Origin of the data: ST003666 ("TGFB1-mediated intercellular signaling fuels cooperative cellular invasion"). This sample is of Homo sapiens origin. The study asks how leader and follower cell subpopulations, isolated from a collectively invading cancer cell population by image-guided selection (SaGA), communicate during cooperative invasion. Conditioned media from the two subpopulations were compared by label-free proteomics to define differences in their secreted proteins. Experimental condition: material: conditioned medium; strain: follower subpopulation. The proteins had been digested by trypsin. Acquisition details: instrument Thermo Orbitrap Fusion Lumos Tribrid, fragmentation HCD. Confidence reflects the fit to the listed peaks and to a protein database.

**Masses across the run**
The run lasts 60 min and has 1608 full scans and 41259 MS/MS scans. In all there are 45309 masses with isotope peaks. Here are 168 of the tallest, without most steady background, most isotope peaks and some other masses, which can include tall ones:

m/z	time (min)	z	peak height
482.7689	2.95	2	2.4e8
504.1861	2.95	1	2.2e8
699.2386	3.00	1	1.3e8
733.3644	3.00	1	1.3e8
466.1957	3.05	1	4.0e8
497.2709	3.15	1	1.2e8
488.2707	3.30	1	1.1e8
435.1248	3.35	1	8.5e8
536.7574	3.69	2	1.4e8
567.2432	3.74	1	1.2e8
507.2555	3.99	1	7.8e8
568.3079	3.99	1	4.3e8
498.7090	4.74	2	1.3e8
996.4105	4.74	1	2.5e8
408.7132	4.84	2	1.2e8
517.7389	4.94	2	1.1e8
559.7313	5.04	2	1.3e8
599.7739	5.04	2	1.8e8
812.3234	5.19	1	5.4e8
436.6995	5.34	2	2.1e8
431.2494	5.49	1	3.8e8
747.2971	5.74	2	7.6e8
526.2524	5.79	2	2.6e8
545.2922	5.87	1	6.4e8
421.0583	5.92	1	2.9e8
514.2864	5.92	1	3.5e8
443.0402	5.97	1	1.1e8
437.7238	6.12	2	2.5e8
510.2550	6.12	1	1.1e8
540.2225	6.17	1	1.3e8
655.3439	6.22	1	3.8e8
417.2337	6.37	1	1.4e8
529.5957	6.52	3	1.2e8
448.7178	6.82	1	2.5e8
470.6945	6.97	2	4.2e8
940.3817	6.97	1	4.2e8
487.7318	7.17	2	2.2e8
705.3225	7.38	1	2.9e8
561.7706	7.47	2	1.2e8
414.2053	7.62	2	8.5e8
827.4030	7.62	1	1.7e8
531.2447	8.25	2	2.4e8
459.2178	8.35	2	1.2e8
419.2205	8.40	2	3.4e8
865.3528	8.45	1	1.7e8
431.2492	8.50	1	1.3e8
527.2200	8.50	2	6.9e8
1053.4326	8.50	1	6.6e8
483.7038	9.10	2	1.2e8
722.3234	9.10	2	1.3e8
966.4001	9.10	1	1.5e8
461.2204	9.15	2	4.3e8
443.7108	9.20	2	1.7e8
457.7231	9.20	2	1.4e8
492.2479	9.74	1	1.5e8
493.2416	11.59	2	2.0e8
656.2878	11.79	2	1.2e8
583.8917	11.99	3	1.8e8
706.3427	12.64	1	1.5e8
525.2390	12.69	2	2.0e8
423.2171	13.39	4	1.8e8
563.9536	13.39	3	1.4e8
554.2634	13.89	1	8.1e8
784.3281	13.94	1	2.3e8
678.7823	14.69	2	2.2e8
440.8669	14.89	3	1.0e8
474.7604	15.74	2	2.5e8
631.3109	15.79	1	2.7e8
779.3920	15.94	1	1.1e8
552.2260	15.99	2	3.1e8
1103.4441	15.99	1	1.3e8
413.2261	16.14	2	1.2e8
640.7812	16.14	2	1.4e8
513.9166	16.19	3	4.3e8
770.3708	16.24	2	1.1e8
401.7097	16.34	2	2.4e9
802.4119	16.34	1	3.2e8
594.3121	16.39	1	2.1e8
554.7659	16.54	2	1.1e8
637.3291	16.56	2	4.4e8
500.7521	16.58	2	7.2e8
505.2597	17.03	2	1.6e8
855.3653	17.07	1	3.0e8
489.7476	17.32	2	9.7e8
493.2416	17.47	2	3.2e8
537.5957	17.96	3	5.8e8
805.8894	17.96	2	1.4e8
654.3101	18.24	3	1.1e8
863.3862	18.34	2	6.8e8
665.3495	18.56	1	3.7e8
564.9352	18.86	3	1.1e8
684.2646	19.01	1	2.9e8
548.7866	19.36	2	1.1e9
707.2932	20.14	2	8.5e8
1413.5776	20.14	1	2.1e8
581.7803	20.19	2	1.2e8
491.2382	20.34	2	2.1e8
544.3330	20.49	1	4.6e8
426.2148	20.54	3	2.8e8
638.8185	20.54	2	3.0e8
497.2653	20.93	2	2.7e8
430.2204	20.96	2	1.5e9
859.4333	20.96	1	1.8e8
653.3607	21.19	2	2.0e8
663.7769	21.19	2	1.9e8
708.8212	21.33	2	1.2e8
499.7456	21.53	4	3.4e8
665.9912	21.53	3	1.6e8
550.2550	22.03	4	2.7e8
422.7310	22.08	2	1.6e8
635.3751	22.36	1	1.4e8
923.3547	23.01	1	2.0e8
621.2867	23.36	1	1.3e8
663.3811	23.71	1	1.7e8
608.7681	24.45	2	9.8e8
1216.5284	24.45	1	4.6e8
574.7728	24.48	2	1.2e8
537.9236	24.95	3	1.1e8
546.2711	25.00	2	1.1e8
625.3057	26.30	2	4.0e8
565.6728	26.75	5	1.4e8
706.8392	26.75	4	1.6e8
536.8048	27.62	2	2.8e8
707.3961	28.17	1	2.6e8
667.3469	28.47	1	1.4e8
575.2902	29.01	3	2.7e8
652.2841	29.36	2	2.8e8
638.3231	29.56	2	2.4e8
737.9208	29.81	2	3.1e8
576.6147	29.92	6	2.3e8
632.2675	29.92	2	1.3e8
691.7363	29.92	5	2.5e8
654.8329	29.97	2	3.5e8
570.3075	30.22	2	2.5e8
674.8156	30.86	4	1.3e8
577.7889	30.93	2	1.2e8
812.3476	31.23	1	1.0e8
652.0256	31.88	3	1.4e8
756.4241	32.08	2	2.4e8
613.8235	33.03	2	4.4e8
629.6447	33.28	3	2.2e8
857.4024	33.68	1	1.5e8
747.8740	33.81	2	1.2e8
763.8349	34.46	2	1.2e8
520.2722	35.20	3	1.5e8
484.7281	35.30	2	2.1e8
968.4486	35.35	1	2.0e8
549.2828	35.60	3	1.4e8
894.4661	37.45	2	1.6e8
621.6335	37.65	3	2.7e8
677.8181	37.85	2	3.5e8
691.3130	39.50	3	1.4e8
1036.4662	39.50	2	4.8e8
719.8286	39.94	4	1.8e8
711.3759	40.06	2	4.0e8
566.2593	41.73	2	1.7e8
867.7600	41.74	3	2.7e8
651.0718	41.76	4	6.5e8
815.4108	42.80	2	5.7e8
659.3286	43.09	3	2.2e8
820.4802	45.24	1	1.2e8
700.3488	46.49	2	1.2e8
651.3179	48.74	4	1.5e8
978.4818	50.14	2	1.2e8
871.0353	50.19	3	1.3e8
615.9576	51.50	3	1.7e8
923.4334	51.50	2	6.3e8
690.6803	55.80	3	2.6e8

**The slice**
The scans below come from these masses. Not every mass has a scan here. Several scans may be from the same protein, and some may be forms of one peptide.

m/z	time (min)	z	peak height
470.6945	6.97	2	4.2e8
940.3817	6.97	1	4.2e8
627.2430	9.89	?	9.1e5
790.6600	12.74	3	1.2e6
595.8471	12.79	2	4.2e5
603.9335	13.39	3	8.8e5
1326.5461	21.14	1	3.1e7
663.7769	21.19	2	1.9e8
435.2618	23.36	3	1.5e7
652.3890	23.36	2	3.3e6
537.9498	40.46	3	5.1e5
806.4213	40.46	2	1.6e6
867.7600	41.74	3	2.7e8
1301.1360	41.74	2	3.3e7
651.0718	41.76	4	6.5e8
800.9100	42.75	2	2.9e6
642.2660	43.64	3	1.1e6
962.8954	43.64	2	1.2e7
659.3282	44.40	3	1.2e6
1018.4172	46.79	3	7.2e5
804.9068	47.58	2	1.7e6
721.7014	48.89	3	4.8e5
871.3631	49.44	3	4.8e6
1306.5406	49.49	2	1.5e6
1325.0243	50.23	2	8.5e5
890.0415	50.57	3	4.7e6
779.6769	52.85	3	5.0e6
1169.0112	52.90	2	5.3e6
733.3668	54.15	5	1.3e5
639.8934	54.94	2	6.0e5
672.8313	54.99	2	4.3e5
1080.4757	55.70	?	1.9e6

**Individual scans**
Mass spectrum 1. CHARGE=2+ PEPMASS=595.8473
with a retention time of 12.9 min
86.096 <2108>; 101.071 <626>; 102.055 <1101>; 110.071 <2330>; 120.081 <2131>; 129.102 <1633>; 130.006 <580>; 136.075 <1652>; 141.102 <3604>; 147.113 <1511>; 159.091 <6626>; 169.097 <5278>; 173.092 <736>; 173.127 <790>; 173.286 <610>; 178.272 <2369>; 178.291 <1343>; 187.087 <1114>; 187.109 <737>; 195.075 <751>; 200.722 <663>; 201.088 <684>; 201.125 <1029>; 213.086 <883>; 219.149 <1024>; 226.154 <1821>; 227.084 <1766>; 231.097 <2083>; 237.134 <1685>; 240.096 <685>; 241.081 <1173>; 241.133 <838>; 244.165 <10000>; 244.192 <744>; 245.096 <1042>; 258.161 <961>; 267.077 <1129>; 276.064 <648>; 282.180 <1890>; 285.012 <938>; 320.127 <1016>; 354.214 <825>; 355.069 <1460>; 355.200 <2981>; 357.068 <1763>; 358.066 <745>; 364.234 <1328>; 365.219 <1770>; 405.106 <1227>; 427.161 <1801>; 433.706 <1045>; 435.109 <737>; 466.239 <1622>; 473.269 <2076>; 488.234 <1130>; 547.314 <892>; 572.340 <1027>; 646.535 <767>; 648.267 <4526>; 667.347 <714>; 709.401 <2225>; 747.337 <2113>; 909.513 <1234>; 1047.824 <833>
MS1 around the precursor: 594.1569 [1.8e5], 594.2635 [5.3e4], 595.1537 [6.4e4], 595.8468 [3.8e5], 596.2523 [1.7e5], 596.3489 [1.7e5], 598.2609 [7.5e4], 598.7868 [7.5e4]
Suggested sequence: PALTVHVTQPK
Certainty: very strong, 99%
Protein: Prosaposin (PSAP, P07602)
Ions assigned: 86.096 (immonium L/I); 101.071 (immonium Q); 110.071 (immonium H); 129.102 (y1-H2O); 141.102 (a2); 147.113 (y1); 169.097 (b2); 226.154 (y2-H2O); 244.165 (y2); 282.180 (b3); 354.214 (y3-H2O); 355.200 (y6++); 365.219 (b4-H2O); 466.239 (int. HVTQ); 473.269 (y4); 547.314 (y10++); 572.340 (y5); 709.401 (y6); 909.513 (y8)

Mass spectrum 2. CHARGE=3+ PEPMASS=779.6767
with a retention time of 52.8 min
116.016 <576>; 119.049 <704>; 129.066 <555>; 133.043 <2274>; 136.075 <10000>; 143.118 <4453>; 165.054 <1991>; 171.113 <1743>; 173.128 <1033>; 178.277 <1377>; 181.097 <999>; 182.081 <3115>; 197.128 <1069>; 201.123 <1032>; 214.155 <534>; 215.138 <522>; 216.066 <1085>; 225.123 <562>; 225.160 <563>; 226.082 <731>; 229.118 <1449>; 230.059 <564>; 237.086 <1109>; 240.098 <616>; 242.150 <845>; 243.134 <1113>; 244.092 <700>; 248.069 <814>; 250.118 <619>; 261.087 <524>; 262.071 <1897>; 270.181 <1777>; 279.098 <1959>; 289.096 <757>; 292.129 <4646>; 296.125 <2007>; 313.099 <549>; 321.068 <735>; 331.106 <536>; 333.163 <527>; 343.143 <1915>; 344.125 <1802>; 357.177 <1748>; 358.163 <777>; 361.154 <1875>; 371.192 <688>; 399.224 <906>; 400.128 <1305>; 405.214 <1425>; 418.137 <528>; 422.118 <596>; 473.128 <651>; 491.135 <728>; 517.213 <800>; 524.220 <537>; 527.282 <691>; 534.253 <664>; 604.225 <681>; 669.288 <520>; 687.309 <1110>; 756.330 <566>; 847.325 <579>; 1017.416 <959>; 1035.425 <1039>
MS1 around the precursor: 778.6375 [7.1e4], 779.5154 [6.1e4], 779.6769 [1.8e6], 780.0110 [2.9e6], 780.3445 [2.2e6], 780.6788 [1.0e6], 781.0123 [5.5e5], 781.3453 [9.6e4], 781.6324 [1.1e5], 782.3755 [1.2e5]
Suggested sequence: GIVEQC(cam)C(cam)TSIC(cam)SLYQLENY
Certainty: strong, 90%
Protein: Insulin (INS, P01308)
Ions assigned: 133.043 (immonium C(cam)); 136.075 (immonium Y); 143.118 (a2); 171.113 (b2); 182.081 (y1); 270.181 (b3); 279.098 (y2-NH3); 296.125 (y2); 343.143 (int. SIC(cam)-H2O); 357.177 (int. VEQ); 361.154 (int. SIC(cam)); 371.192 (int. QLE); 399.224 (b4); 400.128 (int. EQC(cam)-H2O); 405.214 (int. LYQ); 418.137 (int. EQC(cam)); 422.118 (int. C(cam)C(cam)T); 524.220 (int. C(cam)SLY); 527.282 (b5); 534.253 (int. YQLE); 687.309 (b6); 1017.416 (b9-H2O); 1035.425 (b9)

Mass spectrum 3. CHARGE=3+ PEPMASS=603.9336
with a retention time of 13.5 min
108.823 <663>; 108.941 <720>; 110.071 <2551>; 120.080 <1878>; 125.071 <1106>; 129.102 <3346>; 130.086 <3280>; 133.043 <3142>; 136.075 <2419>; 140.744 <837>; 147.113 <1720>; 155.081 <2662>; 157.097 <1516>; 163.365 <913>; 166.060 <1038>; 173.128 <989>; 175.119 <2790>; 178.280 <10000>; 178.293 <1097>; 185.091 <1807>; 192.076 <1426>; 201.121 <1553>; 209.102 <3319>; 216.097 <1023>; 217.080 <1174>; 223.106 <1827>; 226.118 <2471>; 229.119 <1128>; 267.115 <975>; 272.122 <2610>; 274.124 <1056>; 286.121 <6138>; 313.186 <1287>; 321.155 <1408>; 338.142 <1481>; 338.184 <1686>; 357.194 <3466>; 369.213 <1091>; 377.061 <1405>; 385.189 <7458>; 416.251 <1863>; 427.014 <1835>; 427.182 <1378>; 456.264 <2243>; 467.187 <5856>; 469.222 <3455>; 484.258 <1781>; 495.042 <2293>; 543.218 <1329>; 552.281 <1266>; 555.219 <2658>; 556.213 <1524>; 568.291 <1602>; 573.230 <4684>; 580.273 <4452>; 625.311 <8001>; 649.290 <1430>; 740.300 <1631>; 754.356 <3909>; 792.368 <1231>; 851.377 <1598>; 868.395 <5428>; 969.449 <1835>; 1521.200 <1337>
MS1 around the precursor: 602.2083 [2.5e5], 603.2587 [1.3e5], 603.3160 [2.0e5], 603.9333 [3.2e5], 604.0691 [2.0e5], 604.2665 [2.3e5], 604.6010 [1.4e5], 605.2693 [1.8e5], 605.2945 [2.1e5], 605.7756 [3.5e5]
Suggested sequence: AHEEIC(cam)TTNEGVMYR
Certainty: very strong, 99%
Protein: Fibronectin (FN1, P02751)
Ions assigned: 110.071 (immonium H); 133.043 (immonium C(cam)); 136.075 (immonium Y); 175.119 (y1); 209.102 (b2); 321.155 (y2-NH3); 338.142 (b3); 338.184 (y2); 467.187 (b4); 469.222 (y3); 568.291 (y4); 580.273 (b5); 625.311 (y5); 740.300 (b6); 754.356 (y6); 851.377 (y7-NH3); 868.395 (y7); 969.449 (y8)

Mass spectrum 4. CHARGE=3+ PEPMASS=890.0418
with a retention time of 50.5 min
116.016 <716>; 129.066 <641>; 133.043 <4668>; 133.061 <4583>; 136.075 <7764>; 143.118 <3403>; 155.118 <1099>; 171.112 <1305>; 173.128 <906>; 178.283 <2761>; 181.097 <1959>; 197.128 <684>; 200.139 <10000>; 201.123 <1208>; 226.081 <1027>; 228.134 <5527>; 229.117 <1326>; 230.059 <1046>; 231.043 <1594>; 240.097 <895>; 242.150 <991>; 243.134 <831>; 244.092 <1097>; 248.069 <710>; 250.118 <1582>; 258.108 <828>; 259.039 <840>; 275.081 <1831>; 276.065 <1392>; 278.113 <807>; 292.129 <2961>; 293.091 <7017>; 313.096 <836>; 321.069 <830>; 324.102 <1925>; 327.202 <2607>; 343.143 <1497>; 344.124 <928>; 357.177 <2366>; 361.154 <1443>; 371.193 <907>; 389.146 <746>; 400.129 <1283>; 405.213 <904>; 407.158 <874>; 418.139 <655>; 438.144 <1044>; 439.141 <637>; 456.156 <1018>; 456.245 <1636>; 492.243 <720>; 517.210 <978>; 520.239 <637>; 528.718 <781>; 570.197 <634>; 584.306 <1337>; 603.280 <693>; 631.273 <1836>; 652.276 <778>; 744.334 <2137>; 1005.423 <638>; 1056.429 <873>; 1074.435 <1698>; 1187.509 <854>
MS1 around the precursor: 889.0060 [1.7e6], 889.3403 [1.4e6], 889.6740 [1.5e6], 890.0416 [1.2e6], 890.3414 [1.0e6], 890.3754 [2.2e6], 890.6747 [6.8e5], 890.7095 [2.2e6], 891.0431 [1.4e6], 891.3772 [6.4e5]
Suggested sequence: (cam)-GIVEQC(cam)C(cam)TSIC(cam)SLYQLENYC(cam)N
Certainty: moderate, 75%
Protein: Insulin (INS, P01308), if the peptide is right
Ions assigned: 133.043 (immonium C(cam)); 133.061 (y1); 136.075 (immonium Y); 173.128 (int. SI-CO); 200.139 (a2); 201.123 (int. SI); 226.081 (int. EN-H2O); 228.134 (b2); 229.117 (int. VE); 230.059 (int. C(cam)S-H2O); 240.097 (int. EQ-H2O); 242.150 (int. QL); 243.134 (int. LE); 244.092 (int. EN); 248.069 (int. C(cam)S); 250.118 (int. NY-CO); 258.108 (int. EQ); 275.081 (y2-H2O); 276.065 (y2-NH3); 278.113 (int. NY); 292.129 (int. YQ); 293.091 (y2); 321.069 (int. C(cam)C(cam)); 324.102 (int. YC(cam)); 327.202 (b3); 343.143 (int. SIC(cam)-H2O); 357.177 (int. VEQ); 361.154 (int. SIC(cam)); 371.193 (int. QLE); 389.146 (int. ENY-H2O); 400.129 (int. EQC(cam)-H2O); 405.213 (int. LYQ); 407.158 (int. ENY); 418.139 (int. EQC(cam)); 438.144 (y3-H2O); 456.156 (y3); 456.245 (b4); 492.243 (int. SLYQ); 517.210 (int. VEQC(cam)); 520.239 (int. LENY); 570.197 (y4); 584.306 (b5); 744.334 (b6); 1074.435 (b9-H2O); 1187.509 (b10-H2O)

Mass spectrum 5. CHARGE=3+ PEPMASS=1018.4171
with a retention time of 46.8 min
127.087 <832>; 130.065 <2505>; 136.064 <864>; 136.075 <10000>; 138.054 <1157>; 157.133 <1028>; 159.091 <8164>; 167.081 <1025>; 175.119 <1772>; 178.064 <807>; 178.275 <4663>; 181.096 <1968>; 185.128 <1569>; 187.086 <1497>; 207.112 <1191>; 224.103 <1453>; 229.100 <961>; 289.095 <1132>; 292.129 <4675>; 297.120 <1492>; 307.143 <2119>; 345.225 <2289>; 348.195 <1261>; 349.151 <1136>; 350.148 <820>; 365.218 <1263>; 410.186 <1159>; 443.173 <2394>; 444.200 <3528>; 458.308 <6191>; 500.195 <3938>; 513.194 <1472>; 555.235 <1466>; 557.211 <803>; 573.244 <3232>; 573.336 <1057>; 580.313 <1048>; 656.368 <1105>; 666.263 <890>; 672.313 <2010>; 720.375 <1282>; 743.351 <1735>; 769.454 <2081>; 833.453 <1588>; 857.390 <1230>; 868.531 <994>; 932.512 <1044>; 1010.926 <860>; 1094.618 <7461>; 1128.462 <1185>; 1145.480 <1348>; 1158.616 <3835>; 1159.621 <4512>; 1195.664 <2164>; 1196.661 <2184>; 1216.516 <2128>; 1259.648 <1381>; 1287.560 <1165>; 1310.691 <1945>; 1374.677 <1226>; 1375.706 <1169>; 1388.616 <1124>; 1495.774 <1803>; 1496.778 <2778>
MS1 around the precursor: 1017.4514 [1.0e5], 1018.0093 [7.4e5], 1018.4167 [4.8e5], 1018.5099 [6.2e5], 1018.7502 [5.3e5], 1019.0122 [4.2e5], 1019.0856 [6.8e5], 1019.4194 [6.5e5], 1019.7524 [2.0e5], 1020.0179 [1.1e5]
Suggested sequence: C(pyrocam)IWGPSYWC(cam)QNTETAAQC(cam)NAVEHC(cam)K
Certainty: moderate, 70%
Protein: Prosaposin (PSAP, P07602), if the peptide is right
Ions assigned: 136.075 (immonium Y); 159.091 (immonium W); 229.100 (a2); 307.143 (y2); 443.173 (b3); 444.200 (y3); 500.195 (b4); 555.235 (y4-H2O); 573.244 (y4); 666.263 (b6-H2O); 672.313 (y5); 743.351 (y6); 857.390 (y7); 1128.462 (y9-NH3); 1145.480 (y9); 1216.516 (y10); 1287.560 (y11)

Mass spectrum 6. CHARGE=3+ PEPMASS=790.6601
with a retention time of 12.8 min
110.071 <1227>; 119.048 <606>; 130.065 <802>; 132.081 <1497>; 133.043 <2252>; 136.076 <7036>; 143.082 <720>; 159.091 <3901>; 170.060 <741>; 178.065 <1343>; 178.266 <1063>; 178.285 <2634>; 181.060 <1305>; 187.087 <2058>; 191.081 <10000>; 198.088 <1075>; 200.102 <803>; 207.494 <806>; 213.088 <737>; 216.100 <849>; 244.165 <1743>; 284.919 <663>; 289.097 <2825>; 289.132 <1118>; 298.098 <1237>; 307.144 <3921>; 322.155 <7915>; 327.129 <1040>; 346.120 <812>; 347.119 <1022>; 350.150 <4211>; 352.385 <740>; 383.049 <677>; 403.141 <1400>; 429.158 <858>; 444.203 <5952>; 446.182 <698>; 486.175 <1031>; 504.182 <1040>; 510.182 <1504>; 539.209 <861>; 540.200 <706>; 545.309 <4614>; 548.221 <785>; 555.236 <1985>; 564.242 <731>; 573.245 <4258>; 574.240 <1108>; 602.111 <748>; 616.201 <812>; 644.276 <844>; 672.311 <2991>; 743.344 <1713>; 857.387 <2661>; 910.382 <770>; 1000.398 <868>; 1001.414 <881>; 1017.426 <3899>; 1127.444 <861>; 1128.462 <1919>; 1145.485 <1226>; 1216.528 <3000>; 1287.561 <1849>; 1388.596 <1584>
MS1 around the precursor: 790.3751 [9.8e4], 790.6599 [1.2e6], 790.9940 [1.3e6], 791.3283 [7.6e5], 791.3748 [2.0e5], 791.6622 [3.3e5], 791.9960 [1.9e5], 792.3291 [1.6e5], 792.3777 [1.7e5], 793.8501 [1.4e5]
Suggested sequence: YWC(cam)QNTETAAQC(cam)NAVEHC(cam)K
Certainty: very strong, 99%
Protein: Prosaposin (PSAP, P07602)
Ions assigned: 110.071 (immonium H); 133.043 (immonium C(cam)); 136.076 (immonium Y); 143.082 (int. AA); 159.091 (immonium W); 198.088 (int. NT-H2O); 200.102 (int. AQ); 216.100 (int. NT); 289.097 (int. C(cam)Q); 289.132 (y2-H2O); 298.098 (int. HC(cam)); 307.144 (y2); 322.155 (a2); 346.120 (int. C(cam)NA); 347.119 (int. WC(cam)); 350.150 (b2); 403.141 (int. C(cam)QN); 444.203 (y3); 510.182 (b3); 555.236 (y4-H2O); 564.242 (y9-H2O++); 573.245 (y4); 644.276 (y11++); 672.311 (y5); 743.344 (y6); 857.387 (y7); 1000.398 (y8-NH3); 1017.426 (y8); 1128.462 (y9-NH3); 1145.485 (y9); 1216.528 (y10); 1287.561 (y11); 1388.596 (y12)

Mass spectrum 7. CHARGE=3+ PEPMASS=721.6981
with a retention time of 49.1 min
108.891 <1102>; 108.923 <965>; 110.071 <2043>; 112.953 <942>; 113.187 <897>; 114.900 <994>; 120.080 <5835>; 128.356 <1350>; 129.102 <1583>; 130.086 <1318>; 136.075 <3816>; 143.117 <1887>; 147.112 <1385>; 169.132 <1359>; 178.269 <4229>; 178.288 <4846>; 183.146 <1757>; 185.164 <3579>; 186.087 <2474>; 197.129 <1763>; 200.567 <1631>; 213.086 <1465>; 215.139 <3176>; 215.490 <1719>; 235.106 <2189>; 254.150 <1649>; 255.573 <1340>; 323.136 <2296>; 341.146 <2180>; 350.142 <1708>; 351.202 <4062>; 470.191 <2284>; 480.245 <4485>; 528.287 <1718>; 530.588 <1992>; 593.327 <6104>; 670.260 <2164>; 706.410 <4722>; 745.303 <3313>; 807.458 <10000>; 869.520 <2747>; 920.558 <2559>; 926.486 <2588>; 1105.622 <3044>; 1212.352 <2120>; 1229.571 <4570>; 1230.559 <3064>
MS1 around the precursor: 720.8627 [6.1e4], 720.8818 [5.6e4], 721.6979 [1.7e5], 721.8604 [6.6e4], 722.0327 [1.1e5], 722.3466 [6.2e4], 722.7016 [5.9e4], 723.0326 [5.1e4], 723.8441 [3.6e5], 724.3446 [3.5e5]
Suggested sequence: ETQEEAGIEAGQLTIIEGFK
Certainty: strong, 90%
Protein: Bis(5'-nucleosyl)-tetraphosphatase [asymmetrical] (NUDT2, P50583)
Ions assigned: 120.080 (immonium F); 129.102 (y1-H2O); 130.086 (y1-NH3); 147.112 (y1); 186.087 (int. GQ); 197.129 (int. LT-H2O); 213.086 (b2-H2O); 215.139 (int. LT); 341.146 (b3-H2O); 351.202 (y3); 470.191 (b4-H2O); 480.245 (y4); 593.327 (y5); 670.260 (b6-H2O); 706.410 (y6); 745.303 (b7); 807.458 (y7); 1105.622 (y10)

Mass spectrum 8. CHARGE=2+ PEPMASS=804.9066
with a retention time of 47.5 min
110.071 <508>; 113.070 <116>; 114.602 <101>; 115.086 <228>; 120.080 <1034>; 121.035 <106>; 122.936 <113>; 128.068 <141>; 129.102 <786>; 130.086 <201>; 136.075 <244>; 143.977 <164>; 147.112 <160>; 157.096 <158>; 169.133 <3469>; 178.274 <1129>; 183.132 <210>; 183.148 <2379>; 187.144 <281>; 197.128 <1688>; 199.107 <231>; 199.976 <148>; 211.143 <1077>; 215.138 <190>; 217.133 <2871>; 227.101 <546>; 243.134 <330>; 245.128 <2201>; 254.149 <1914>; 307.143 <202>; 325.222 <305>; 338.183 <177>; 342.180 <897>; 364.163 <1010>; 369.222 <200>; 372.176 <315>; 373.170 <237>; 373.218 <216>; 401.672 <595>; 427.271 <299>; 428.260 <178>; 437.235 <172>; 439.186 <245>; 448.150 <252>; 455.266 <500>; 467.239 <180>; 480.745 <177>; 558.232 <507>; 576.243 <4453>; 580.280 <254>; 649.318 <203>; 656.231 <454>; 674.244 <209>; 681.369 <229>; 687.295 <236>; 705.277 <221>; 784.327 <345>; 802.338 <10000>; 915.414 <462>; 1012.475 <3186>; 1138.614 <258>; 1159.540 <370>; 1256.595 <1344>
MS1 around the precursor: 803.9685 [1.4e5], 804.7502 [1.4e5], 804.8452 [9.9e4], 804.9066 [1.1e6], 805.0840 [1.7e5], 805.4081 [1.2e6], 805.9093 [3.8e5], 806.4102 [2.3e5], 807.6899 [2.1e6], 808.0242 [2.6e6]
Suggested sequence: GVPVPFPIPEPDGC(cam)K
Certainty: very strong, 99%
Protein: NPC intracellular cholesterol transporter 2 (NPC2, P61916)
Ions assigned: 120.080 (immonium F); 129.102 (a2); 130.086 (y1-NH3); 147.112 (y1); 157.096 (b2); 169.133 (int. VP-CO); 183.148 (int. PI-CO); 197.128 (int. VP); 199.107 (int. PE-CO); 211.143 (int. PI); 217.133 (int. PF-CO); 227.101 (int. PE); 245.128 (int. PF); 254.149 (b3); 307.143 (y2); 342.180 (int. PFP); 364.163 (y3); 401.672 (y7++); 437.235 (int. PIPE); 455.266 (int. PFPI); 558.232 (y5-H2O); 576.243 (y5); 580.280 (y10++); 649.318 (int. PIPEPD); 656.231 (int. PEPDGC(cam)); 784.327 (y7-H2O); 802.338 (y7); 915.414 (y8); 1012.475 (y9); 1159.540 (y10); 1256.595 (y11)

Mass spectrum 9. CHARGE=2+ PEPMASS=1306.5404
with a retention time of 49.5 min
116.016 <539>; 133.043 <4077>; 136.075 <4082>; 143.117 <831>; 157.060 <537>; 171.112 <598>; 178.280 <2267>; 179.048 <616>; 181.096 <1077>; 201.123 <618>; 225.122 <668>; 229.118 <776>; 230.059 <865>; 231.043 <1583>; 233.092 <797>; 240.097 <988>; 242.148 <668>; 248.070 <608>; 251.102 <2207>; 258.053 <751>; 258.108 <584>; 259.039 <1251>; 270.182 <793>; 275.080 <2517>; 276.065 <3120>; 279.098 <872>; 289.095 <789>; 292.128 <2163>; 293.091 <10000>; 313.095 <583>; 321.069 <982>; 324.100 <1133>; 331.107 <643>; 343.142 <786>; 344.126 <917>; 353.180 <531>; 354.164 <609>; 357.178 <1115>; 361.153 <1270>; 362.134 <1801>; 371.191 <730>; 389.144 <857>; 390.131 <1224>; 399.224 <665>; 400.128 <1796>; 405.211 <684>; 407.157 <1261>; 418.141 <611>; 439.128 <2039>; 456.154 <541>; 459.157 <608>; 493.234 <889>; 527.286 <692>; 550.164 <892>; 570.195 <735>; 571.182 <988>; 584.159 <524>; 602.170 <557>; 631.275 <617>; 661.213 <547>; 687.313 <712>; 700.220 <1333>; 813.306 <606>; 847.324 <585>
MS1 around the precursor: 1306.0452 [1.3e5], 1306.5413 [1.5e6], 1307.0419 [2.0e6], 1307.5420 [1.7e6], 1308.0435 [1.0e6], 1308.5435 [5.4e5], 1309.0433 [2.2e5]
Relative to scan 2, this peptide measures about 275.06 Da heavier. Shared peaks include scan 2's b2, b3, b4, b5 and b6. Moved by the same mass: that scan's y2 to 571.182 (y4 here).
Suggested sequence: GIVEQC(cam)C(cam)TSIC(cam)SLYQLEN(deam)YC(cam)N
Certainty: very strong, 98%
Protein: Insulin (INS, P01308)
Ions assigned: 133.043 (immonium C(cam)); 136.075 (immonium Y); 143.117 (a2); 171.112 (b2); 270.182 (b3); 275.080 (y2-H2O); 276.065 (y2-NH3); 293.091 (y2); 343.142 (int. SIC(cam)-H2O); 353.180 (int. QLE-H2O); 357.178 (int. VEQ); 361.153 (int. SIC(cam)); 371.191 (int. QLE); 399.224 (b4); 400.128 (int. EQC(cam)-H2O); 405.211 (int. LYQ); 418.141 (int. EQC(cam)); 439.128 (y3-NH3); 456.154 (y3); 527.286 (b5); 571.182 (y4); 687.313 (b6); 700.220 (y5); 813.306 (y6)

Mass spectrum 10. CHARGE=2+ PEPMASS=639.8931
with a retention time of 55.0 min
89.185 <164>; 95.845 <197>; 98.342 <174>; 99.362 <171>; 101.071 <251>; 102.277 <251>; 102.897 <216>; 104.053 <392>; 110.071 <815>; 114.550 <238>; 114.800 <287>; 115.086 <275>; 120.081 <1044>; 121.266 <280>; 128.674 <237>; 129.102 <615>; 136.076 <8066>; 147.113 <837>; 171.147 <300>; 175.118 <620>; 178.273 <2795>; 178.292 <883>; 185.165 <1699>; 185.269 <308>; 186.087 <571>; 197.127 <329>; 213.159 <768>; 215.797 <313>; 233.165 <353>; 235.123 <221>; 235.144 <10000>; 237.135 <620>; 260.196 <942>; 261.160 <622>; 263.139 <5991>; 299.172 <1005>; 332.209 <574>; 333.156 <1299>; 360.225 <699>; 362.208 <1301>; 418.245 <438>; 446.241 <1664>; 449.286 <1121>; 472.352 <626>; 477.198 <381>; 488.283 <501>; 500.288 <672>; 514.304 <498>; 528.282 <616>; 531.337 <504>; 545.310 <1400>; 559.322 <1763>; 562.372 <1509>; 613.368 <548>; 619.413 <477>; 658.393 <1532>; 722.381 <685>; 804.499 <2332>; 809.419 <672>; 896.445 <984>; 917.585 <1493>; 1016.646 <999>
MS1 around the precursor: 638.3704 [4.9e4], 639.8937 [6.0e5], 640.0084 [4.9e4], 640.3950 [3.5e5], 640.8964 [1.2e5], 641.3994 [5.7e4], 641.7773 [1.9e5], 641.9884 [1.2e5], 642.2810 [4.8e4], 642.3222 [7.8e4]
Suggested sequence: YVVLGQFLVLK
Certainty: very strong, 99%
Protein: Barrier-to-autointegration factor (BANF1, O75531)
Ions assigned: 101.071 (immonium Q); 120.081 (immonium F); 129.102 (y1-H2O); 136.076 (immonium Y); 147.113 (y1); 185.165 (int. VL-CO); 186.087 (int. GQ); 213.159 (int. VL); 233.165 (int. FL-CO); 235.144 (a2); 260.196 (y2); 261.160 (int. FL); 263.139 (b2); 299.172 (int. LGQ); 333.156 (int. GQF); 362.208 (b3); 446.241 (int. LGQF); 472.352 (y4); 514.304 (b5-H2O); 619.413 (y5); 804.499 (y7); 917.585 (y8); 1016.646 (y9)

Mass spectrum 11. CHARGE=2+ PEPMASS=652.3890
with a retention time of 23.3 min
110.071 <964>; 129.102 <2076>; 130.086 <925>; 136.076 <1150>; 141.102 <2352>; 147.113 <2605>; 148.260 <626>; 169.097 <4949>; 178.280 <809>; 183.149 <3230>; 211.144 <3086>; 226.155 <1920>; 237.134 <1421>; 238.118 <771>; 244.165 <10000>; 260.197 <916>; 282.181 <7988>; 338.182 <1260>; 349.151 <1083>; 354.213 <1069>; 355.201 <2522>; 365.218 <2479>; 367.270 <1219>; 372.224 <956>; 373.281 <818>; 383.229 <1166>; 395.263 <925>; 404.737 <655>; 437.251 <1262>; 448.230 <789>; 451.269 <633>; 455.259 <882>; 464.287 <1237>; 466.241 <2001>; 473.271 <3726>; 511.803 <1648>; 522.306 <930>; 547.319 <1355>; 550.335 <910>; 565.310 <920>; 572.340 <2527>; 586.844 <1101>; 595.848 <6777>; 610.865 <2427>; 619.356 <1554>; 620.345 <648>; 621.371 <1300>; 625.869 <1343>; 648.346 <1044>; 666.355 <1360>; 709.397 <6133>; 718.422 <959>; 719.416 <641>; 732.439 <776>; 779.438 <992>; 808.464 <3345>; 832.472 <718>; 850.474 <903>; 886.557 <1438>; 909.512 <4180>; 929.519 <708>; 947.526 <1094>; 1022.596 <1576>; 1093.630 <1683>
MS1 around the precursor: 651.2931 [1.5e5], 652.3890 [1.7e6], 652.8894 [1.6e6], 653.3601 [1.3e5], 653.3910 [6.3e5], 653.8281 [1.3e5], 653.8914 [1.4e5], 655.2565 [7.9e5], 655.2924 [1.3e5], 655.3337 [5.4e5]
Relative to scan 1, this peptide measures about 113.08 Da heavier. The peaks in common include scan 1's y1, y2, y4, y5, y6, y6++, y8 and y10++. Moved by the same mass: scan 1's b2 to 282.181 (b3 here), b3 to 395.263 (b4 here).
Suggested sequence: LPALTVHVTQPK
Certainty: very strong, 99%
Protein: Prosaposin (PSAP, P07602)
Ions assigned: 110.071 (immonium H); 129.102 (y1-H2O); 130.086 (y1-NH3); 141.102 (int. PA-CO); 147.113 (y1); 169.097 (int. PA); 183.149 (a2); 211.144 (b2); 226.155 (y2-H2O); 237.134 (int. VH); 244.165 (y2); 282.181 (b3); 338.182 (int. TVH); 354.213 (y3-H2O); 355.201 (y6++); 367.270 (a4); 372.224 (y3); 383.229 (int. PALT); 395.263 (b4); 404.737 (y7++); 437.251 (int. TVHV); 451.269 (int. LTVH); 455.259 (y8++); 466.241 (int. HVTQ); 473.271 (y4); 511.803 (y9++); 547.319 (y10++); 572.340 (y5); 586.844 (y11-H2O++); 595.848 (y11++); 619.356 (int. PALTVH); 709.397 (y6); 732.439 (b7); 808.464 (y7); 909.512 (y8); 1022.596 (y9); 1093.630 (y10)

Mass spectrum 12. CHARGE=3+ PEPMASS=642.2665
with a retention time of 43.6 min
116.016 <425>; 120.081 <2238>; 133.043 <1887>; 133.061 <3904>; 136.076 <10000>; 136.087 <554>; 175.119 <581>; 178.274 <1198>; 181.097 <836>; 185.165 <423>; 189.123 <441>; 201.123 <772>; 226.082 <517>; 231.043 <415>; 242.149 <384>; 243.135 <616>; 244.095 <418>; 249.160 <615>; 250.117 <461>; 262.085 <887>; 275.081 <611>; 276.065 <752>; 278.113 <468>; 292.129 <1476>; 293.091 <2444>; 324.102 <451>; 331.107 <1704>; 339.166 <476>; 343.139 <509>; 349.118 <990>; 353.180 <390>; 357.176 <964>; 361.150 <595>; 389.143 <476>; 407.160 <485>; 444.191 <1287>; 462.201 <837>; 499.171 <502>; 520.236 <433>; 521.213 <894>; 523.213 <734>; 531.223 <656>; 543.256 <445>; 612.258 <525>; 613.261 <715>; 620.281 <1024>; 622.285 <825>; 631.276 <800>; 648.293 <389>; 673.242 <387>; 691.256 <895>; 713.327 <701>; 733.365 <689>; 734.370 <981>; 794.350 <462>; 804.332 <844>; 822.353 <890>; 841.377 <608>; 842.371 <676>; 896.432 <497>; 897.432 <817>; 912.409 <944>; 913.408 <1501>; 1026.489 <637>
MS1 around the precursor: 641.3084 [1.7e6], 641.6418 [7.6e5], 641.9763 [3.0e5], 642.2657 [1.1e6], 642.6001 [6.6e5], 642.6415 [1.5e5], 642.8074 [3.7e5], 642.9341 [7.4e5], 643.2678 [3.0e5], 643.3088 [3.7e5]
Suggested sequence: C(cam)TSIC(cam)SLYQLENYC(cam)N
Certainty: strong, 90%
Protein: Insulin (INS, P01308)
Ions assigned: 133.043 (a1); 133.061 (y1); 136.076 (immonium Y); 201.123 (int. SI); 226.082 (int. EN-H2O); 242.149 (int. QL); 243.135 (int. LE); 244.095 (int. EN); 250.117 (int. NY-CO); 262.085 (b2); 275.081 (y2-H2O); 276.065 (y2-NH3); 278.113 (int. NY); 292.129 (int. YQ); 293.091 (y2); 324.102 (int. YC(cam)); 331.107 (b3-H2O); 339.166 (int. LEN-H2O); 349.118 (b3); 357.176 (int. LEN); 444.191 (b4-H2O); 462.201 (b4); 520.236 (int. LENY); 691.256 (b6-H2O); 794.350 (a7); 804.332 (b7-H2O); 822.353 (b7)

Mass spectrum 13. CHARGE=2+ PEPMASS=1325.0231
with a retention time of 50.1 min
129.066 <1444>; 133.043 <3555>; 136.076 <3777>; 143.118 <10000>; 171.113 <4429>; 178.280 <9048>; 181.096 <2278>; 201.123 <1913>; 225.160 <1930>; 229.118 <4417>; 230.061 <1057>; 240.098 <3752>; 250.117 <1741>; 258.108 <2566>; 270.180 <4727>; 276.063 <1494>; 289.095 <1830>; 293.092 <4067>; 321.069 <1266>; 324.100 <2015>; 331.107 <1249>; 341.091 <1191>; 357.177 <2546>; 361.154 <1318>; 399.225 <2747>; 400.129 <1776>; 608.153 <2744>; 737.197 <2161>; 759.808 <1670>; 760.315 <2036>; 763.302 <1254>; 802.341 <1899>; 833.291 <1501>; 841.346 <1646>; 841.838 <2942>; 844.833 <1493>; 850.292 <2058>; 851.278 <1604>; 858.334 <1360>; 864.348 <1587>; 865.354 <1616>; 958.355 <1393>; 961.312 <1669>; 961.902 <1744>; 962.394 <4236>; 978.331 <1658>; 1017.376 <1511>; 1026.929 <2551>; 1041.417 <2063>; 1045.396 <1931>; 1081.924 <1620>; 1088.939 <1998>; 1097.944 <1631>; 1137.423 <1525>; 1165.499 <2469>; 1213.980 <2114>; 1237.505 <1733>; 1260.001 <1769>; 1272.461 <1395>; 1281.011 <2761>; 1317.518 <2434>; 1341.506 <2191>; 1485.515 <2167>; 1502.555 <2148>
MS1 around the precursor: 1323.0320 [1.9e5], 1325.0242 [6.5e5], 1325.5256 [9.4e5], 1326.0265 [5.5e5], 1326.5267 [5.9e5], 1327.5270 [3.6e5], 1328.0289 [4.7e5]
Suggested sequence: GIVEQC(cam)C(cam)TSIC(cam)SLYQLENYC(cam)N + a calcium ion in place of two protons (+37.947 Da) (site open)
Certainty: weak, 40%
Protein: Insulin (INS, P01308), if the peptide is right
Ions assigned: 133.043 (immonium C(cam)); 136.076 (immonium Y); 143.118 (a2); 171.113 (b2); 270.180 (b3); 276.063 (y2-NH3); 293.092 (y2); 357.177 (int. VEQ); 361.154 (int. SIC(cam)); 399.225 (b4); 737.197 (y5); 961.312 (y7-NH3); 978.331 (y7); 1341.506 (y10)

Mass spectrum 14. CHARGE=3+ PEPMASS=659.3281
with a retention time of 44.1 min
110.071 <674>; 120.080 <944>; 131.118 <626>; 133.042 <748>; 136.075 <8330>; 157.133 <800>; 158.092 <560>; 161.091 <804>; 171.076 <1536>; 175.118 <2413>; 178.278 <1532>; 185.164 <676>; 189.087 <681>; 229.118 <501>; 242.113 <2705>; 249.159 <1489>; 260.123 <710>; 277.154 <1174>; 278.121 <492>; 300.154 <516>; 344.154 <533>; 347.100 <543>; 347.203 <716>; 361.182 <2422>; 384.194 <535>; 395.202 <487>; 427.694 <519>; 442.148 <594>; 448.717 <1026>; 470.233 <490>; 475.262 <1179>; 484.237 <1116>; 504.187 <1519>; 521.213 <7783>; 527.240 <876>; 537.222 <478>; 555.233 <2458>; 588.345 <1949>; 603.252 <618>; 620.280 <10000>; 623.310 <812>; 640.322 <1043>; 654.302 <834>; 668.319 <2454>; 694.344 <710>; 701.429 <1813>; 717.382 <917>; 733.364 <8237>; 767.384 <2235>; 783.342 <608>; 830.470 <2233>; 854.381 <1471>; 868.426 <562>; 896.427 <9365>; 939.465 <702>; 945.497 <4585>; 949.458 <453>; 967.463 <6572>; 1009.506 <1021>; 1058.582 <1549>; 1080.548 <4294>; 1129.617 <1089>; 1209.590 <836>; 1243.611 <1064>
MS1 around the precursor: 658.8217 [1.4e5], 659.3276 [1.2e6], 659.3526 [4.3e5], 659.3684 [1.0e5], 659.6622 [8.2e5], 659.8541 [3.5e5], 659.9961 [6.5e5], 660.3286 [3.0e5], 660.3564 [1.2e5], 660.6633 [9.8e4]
Suggested sequence: LC(cam)GSHLVEALYLVC(cam)GER
Certainty: very strong, 99%
Protein: Insulin (INS, P01308) (or a close relative)
Ions assigned: 110.071 (immonium H); 133.042 (immonium C(cam)); 136.075 (immonium Y); 158.092 (y1-NH3); 175.118 (y1); 229.118 (int. VE); 249.159 (int. LY-CO); 277.154 (int. LY); 278.121 (b5++); 300.154 (int. VEA); 344.154 (y3-NH3); 347.100 (int. C(cam)GE); 361.182 (y3); 384.194 (b7++); 395.202 (int. GSHL); 442.148 (int. C(cam)GSH); 448.717 (b8++); 484.237 (b9++); 504.187 (y4-NH3); 521.213 (y4); 527.240 (a5); 537.222 (b5-H2O); 555.233 (b5); 603.252 (y5-NH3); 620.280 (y5); 640.322 (a6); 668.319 (b6); 733.364 (y6); 767.384 (b7); 896.427 (b8); 939.465 (a9); 949.458 (b9-H2O); 967.463 (b9); 1009.506 (y8); 1080.548 (b10); 1209.590 (y10); 1243.611 (b11)

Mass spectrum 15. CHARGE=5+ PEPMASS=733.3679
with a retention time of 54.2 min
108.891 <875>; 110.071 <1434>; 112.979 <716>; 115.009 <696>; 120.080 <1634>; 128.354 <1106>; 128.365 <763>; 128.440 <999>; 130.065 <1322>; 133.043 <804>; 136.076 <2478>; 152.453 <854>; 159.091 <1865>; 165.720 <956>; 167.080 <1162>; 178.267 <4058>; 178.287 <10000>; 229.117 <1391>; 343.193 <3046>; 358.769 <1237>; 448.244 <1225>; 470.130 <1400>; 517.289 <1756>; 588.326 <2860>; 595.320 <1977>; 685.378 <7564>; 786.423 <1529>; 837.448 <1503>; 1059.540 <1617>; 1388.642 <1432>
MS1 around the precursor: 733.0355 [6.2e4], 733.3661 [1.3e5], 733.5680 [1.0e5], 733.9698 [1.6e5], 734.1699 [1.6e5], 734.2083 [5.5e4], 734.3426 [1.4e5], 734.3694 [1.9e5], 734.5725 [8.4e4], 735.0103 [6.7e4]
Suggested sequence: LDSPTFHLTLHYPTEHVQFWVGSPSTPAGWVR
Certainty: weak, 60%
Protein: Basal cell adhesion molecule (BCAM, P50895), if the peptide is right
Ions assigned: 110.071 (immonium H); 120.080 (immonium F); 136.076 (immonium Y); 159.091 (immonium W); 229.117 (b2); 343.193 (y6++); 517.289 (y4); 588.326 (y5); 685.378 (y6); 786.423 (y7)

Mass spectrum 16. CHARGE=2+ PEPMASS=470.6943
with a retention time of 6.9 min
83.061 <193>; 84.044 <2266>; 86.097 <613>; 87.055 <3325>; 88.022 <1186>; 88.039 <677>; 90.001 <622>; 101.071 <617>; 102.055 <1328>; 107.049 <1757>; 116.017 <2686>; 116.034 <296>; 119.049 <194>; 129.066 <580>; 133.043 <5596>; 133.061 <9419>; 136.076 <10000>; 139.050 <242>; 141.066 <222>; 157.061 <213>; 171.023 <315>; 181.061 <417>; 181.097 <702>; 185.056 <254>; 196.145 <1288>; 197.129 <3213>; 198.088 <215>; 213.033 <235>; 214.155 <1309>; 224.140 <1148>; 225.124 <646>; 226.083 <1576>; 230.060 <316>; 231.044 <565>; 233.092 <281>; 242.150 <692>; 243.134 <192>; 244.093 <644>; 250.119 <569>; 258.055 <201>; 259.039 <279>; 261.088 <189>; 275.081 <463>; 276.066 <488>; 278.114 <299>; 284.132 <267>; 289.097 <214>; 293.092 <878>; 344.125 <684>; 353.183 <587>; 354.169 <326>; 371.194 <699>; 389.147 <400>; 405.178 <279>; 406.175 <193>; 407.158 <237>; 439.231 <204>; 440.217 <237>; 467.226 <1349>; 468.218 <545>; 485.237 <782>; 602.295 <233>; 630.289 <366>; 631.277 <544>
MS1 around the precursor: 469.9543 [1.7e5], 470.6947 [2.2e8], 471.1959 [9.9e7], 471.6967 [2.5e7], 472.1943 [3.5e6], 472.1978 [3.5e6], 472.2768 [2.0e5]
Suggested sequence: QLENYC(cam)N
Certainty: very strong, 99%
Protein: Insulin (INS, P01308)
Ions assigned: 84.044 (immonium E-H2O); 86.097 (immonium L/I); 87.055 (immonium N); 101.071 (a1); 102.055 (immonium E); 116.034 (y1-NH3); 133.043 (immonium C(cam)); 133.061 (y1); 136.076 (immonium Y); 214.155 (a2); 224.140 (b2-H2O); 225.124 (b2-NH3); 226.083 (int. EN-H2O); 242.150 (b2); 243.134 (int. LE); 244.093 (int. EN); 250.119 (int. NY-CO); 275.081 (y2-H2O); 276.066 (y2-NH3); 278.114 (int. NY); 293.092 (y2); 353.183 (b3-H2O); 354.169 (b3-NH3); 371.194 (b3); 389.147 (int. ENY-H2O); 407.158 (int. ENY); 467.226 (b4-H2O); 485.237 (b4); 630.289 (b5-H2O); 631.277 (b5-NH3)

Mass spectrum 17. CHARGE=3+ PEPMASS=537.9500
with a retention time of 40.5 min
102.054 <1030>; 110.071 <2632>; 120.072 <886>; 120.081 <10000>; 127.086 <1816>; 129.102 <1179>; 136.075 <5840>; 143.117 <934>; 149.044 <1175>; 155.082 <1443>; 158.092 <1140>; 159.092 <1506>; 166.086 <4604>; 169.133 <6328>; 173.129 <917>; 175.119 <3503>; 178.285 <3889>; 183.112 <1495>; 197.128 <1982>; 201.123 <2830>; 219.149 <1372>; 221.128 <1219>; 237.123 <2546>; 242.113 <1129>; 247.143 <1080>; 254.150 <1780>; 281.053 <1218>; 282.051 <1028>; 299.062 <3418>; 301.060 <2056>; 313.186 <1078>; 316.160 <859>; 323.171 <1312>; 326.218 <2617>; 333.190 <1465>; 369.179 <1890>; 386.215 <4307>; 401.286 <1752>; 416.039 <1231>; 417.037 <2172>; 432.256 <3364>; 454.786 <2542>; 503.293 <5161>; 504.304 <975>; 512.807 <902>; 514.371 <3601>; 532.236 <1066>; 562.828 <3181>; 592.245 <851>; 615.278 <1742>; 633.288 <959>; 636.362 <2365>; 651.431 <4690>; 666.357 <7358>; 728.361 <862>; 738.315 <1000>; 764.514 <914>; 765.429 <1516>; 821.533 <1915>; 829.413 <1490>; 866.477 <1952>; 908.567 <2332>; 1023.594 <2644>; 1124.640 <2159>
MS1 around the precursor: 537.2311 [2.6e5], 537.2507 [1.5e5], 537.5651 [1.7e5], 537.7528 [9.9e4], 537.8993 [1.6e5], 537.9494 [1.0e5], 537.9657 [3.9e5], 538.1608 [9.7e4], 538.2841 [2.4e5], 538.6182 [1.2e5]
Suggested sequence: PGVDYTITVYAVTGR
Certainty: very strong, 99%
Protein: Fibronectin (FN1, P02751)
Ions assigned: 127.086 (a2); 136.075 (immonium Y); 155.082 (b2); 158.092 (y1-NH3); 175.119 (y1); 254.150 (b3); 316.160 (y3-NH3); 333.190 (y3); 369.179 (b4); 432.256 (y4); 503.293 (y5); 532.236 (b5); 615.278 (b6-H2O); 633.288 (b6); 666.357 (y6); 728.361 (b7-H2O); 765.429 (y7); 829.413 (b8-H2O); 866.477 (y8)

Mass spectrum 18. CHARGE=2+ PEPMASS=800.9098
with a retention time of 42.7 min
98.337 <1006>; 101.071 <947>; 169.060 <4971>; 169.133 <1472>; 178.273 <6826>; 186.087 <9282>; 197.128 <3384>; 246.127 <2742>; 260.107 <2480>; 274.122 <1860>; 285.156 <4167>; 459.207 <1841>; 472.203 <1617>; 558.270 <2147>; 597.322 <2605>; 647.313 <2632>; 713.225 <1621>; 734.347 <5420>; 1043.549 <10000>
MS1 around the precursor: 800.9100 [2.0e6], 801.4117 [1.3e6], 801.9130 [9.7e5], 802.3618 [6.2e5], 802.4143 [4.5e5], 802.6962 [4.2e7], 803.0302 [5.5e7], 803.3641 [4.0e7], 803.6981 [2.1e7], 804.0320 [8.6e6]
Suggested sequence: GQVC(cam)LPVISAENWK
Certainty: strong, 90%
Protein: Ubiquitin-conjugating enzyme E2 L3 (UBE2L3, P68036) (or a close relative)
Ions assigned: 101.071 (immonium Q); 169.060 (b2-NH3); 169.133 (int. PV-CO); 186.087 (b2); 197.128 (int. PV); 246.127 (int. C(cam)L-CO); 260.107 (int. VC(cam)); 274.122 (int. C(cam)L); 285.156 (b3); 558.270 (b5); 597.322 (int. PVISAE); 647.313 (y5); 734.347 (y6); 1043.549 (y9)

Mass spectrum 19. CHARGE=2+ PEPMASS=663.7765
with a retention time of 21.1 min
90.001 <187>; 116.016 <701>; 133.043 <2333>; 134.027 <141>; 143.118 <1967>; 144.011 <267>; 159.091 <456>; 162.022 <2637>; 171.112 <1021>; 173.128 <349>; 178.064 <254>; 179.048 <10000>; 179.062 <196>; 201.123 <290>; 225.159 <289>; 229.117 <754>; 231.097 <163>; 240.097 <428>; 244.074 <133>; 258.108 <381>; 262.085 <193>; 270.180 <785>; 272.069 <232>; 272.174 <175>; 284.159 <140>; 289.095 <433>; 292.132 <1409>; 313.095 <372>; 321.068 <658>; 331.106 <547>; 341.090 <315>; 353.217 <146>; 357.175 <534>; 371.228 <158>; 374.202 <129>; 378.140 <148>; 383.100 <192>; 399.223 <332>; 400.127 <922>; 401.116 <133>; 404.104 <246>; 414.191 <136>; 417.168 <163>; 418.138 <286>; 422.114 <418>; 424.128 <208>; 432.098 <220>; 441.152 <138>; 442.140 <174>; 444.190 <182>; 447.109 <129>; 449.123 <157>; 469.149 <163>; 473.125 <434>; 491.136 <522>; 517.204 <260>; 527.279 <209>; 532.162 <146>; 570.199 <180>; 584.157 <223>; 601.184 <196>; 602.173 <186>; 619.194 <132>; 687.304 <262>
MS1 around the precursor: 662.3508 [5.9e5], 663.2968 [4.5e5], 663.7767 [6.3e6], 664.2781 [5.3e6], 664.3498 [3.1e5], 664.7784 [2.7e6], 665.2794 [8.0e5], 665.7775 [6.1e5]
Compared with scan 2, the neutral mass is about 1010.47 Da lighter. Recurring here: scan 2's b2, b3, b4 and b5.
Suggested sequence: GIVEQC(cam)C(cam)TSIC(cam)
Certainty: very strong, 99%
Protein: Insulin (INS, P01308)
Ions assigned: 133.043 (immonium C(cam)); 143.118 (a2); 171.112 (b2); 173.128 (int. SI-CO); 179.048 (y1); 201.123 (int. SI); 229.117 (int. VE); 240.097 (int. EQ-H2O); 244.074 (int. C(cam)T-H2O); 258.108 (int. EQ); 262.085 (int. C(cam)T); 270.180 (b3); 289.095 (int. QC(cam)); 292.132 (y2); 321.068 (int. C(cam)C(cam)); 357.175 (int. VEQ); 371.228 (a4); 399.223 (b4); 400.127 (int. EQC(cam)-H2O); 404.104 (int. C(cam)C(cam)T-H2O); 418.138 (int. EQC(cam)); 422.114 (int. C(cam)C(cam)T); 449.123 (int. QC(cam)C(cam)); 517.204 (int. VEQC(cam)); 527.279 (b5)

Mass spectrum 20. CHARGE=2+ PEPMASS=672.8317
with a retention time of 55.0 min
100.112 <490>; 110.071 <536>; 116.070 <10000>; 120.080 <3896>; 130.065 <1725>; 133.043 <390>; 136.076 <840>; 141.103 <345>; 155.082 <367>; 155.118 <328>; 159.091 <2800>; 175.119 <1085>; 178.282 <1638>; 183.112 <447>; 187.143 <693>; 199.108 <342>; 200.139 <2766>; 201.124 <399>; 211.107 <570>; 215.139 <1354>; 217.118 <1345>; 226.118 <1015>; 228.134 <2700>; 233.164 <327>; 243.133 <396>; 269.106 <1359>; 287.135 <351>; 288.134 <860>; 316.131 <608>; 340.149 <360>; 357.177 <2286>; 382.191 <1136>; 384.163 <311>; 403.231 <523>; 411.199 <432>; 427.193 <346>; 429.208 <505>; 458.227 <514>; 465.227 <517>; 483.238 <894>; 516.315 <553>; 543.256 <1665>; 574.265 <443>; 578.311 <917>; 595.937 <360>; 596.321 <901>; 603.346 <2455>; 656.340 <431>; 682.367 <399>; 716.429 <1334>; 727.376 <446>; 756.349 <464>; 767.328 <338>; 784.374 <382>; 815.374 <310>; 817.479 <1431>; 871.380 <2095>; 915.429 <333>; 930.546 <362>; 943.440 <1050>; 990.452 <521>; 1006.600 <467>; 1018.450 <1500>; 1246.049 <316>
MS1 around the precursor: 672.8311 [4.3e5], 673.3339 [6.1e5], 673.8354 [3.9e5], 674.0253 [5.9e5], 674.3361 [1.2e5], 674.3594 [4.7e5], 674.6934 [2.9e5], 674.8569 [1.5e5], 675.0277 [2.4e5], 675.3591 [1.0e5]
Suggested sequence: NLEWIAGGTWTP
Certainty: very strong, 99%
Protein: Collagen alpha-2(VI) chain (COL6A2, P12110)
Ions assigned: 116.070 (y1); 159.091 (immonium W); 199.108 (y2-H2O); 200.139 (a2); 211.107 (b2-NH3); 217.118 (y2); 228.134 (b2); 287.135 (int. AGGT); 340.149 (b3-NH3); 357.177 (b3); 543.256 (b4); 656.340 (b5); 727.376 (b6)

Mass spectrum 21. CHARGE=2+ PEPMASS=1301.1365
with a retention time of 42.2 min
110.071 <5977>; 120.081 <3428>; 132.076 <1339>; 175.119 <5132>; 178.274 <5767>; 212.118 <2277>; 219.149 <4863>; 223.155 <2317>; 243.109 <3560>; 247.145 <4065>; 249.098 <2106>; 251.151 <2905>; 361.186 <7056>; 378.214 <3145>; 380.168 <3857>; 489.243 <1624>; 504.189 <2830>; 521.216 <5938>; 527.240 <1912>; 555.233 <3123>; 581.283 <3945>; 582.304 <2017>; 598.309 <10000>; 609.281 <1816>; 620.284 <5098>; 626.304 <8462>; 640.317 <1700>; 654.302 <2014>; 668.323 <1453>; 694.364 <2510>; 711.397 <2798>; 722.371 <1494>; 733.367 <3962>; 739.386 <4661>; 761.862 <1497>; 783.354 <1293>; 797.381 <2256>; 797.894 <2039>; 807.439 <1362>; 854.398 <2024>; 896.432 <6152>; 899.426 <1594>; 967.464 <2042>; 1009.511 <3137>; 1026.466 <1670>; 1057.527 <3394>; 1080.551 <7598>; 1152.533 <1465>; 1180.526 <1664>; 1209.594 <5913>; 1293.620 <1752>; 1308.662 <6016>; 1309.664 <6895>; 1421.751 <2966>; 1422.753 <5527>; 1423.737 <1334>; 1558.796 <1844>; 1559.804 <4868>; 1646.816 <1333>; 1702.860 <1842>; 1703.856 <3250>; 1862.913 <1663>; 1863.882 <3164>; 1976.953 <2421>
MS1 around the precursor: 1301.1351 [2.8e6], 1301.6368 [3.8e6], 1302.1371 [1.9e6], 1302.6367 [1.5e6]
Relative to scan 14, the neutral mass is about 625.30 Da heavier. Recurring here: scan 14's y1, y4, y5, y6, y8 and y10. Shifted by that mass: that scan's b5 to 1180.526 (b10 here), b6 to 1293.620 (b11 here).
Suggested sequence: FVNQHLC(cam)GSHLVEALYLVC(cam)GER
Certainty: very strong, 99%
Protein: Insulin (INS, P01308) (or a close relative)
Ions assigned: 110.071 (immonium H); 120.081 (immonium F); 175.119 (y1); 219.149 (a2); 223.155 (int. HL-CO); 243.109 (int. NQ); 247.145 (b2); 251.151 (int. HL); 361.186 (b3); 380.168 (int. NQH); 489.243 (b4); 504.189 (y4-NH3); 521.216 (y4); 598.309 (a5); 609.281 (b5-NH3); 620.284 (y5); 626.304 (b5); 711.397 (a6); 722.371 (b6-NH3); 733.367 (y6); 739.386 (b6); 896.432 (y7); 899.426 (b7); 1009.511 (y8); 1080.551 (y9); 1152.533 (a10); 1180.526 (b10); 1209.594 (y10); 1293.620 (b11); 1308.662 (y11); 1309.664 (y11 isotope); 1421.751 (y12); 1558.796 (y13); 1702.860 (y15); 1703.856 (y15 isotope); 1862.913 (y16)

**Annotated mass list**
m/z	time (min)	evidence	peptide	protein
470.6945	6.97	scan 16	QLENYC(cam)N	INS
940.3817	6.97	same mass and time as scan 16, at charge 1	QLENYC(cam)N	INS
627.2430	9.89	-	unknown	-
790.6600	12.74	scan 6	YWC(cam)QNTETAAQC(cam)NAVEHC(cam)K	PSAP
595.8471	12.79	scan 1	PALTVHVTQPK	PSAP
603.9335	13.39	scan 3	AHEEIC(cam)TTNEGVMYR	FN1
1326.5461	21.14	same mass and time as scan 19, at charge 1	GIVEQC(cam)C(cam)TSIC(cam)	INS
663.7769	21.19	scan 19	GIVEQC(cam)C(cam)TSIC(cam)	INS
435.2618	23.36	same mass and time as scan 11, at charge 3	LPALTVHVTQPK	PSAP
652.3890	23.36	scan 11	LPALTVHVTQPK	PSAP
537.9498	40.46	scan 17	PGVDYTITVYAVTGR	FN1
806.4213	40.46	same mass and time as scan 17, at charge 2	PGVDYTITVYAVTGR	FN1
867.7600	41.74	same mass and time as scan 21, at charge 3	FVNQHLC(cam)GSHLVEALYLVC(cam)GER	INS (or a close relative)
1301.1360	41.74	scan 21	FVNQHLC(cam)GSHLVEALYLVC(cam)GER	INS (or a close relative)
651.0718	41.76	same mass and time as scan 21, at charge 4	FVNQHLC(cam)GSHLVEALYLVC(cam)GER	INS (or a close relative)
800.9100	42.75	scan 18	GQVC(cam)LPVISAENWK	UBE2L3 (or a close relative)
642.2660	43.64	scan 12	C(cam)TSIC(cam)SLYQLENYC(cam)N	INS
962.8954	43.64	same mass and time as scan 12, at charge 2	C(cam)TSIC(cam)SLYQLENYC(cam)N	INS
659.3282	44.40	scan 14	LC(cam)GSHLVEALYLVC(cam)GER	INS (or a close relative)
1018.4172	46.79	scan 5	C(pyrocam)IWGPSYWC(cam)QNTETAAQC(cam)NAVEHC(cam)K (uncertain)	PSAP, if the peptide is right
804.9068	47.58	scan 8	GVPVPFPIPEPDGC(cam)K	NPC2
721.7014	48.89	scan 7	ETQEEAGIEAGQLTIIEGFK	NUDT2
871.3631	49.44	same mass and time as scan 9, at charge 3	GIVEQC(cam)C(cam)TSIC(cam)SLYQLEN(deam)YC(cam)N	INS
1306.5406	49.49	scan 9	GIVEQC(cam)C(cam)TSIC(cam)SLYQLEN(deam)YC(cam)N	INS
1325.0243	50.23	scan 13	GIVEQC(cam)C(cam)TSIC(cam)SLYQLENYC(cam)N with a calcium ion in place of two protons (+37.947 Da) (unlocalised) (only a guess)	INS, if the peptide is right
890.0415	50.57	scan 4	(cam)-GIVEQC(cam)C(cam)TSIC(cam)SLYQLENYC(cam)N (uncertain)	INS, if the peptide is right
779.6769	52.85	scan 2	GIVEQC(cam)C(cam)TSIC(cam)SLYQLENY	INS
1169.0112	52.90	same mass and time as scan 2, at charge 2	GIVEQC(cam)C(cam)TSIC(cam)SLYQLENY	INS
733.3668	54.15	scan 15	LDSPTFHLTLHYPTEHVQFWVGSPSTPAGWVR (uncertain)	BCAM, if the peptide is right
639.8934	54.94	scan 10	YVVLGQFLVLK	BANF1
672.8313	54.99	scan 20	NLEWIAGGTWTP	COL6A2
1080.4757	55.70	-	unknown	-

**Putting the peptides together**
- Scans 1, 6 and 11: 3 peptides of Prosaposin (PSAP, P07602). These scans cover residues 393-404 and 501-519 of its 524 residues. Scan 5 may belong here too.
- Scans 2, 9, 12, 14, 16, 19 and 21: 7 peptides of Insulin (INS, P01308). These scans cover residues 25-46 and 90-110 of its 110 residues. 2 of the peptides could also come from a close relative. Scans 4 and 13 may belong here too.
- Scans 3 and 17: 2 peptides of Fibronectin (FN1, P02751). These scans cover residues 465-479 and 1601-1615 of its 2477 residues.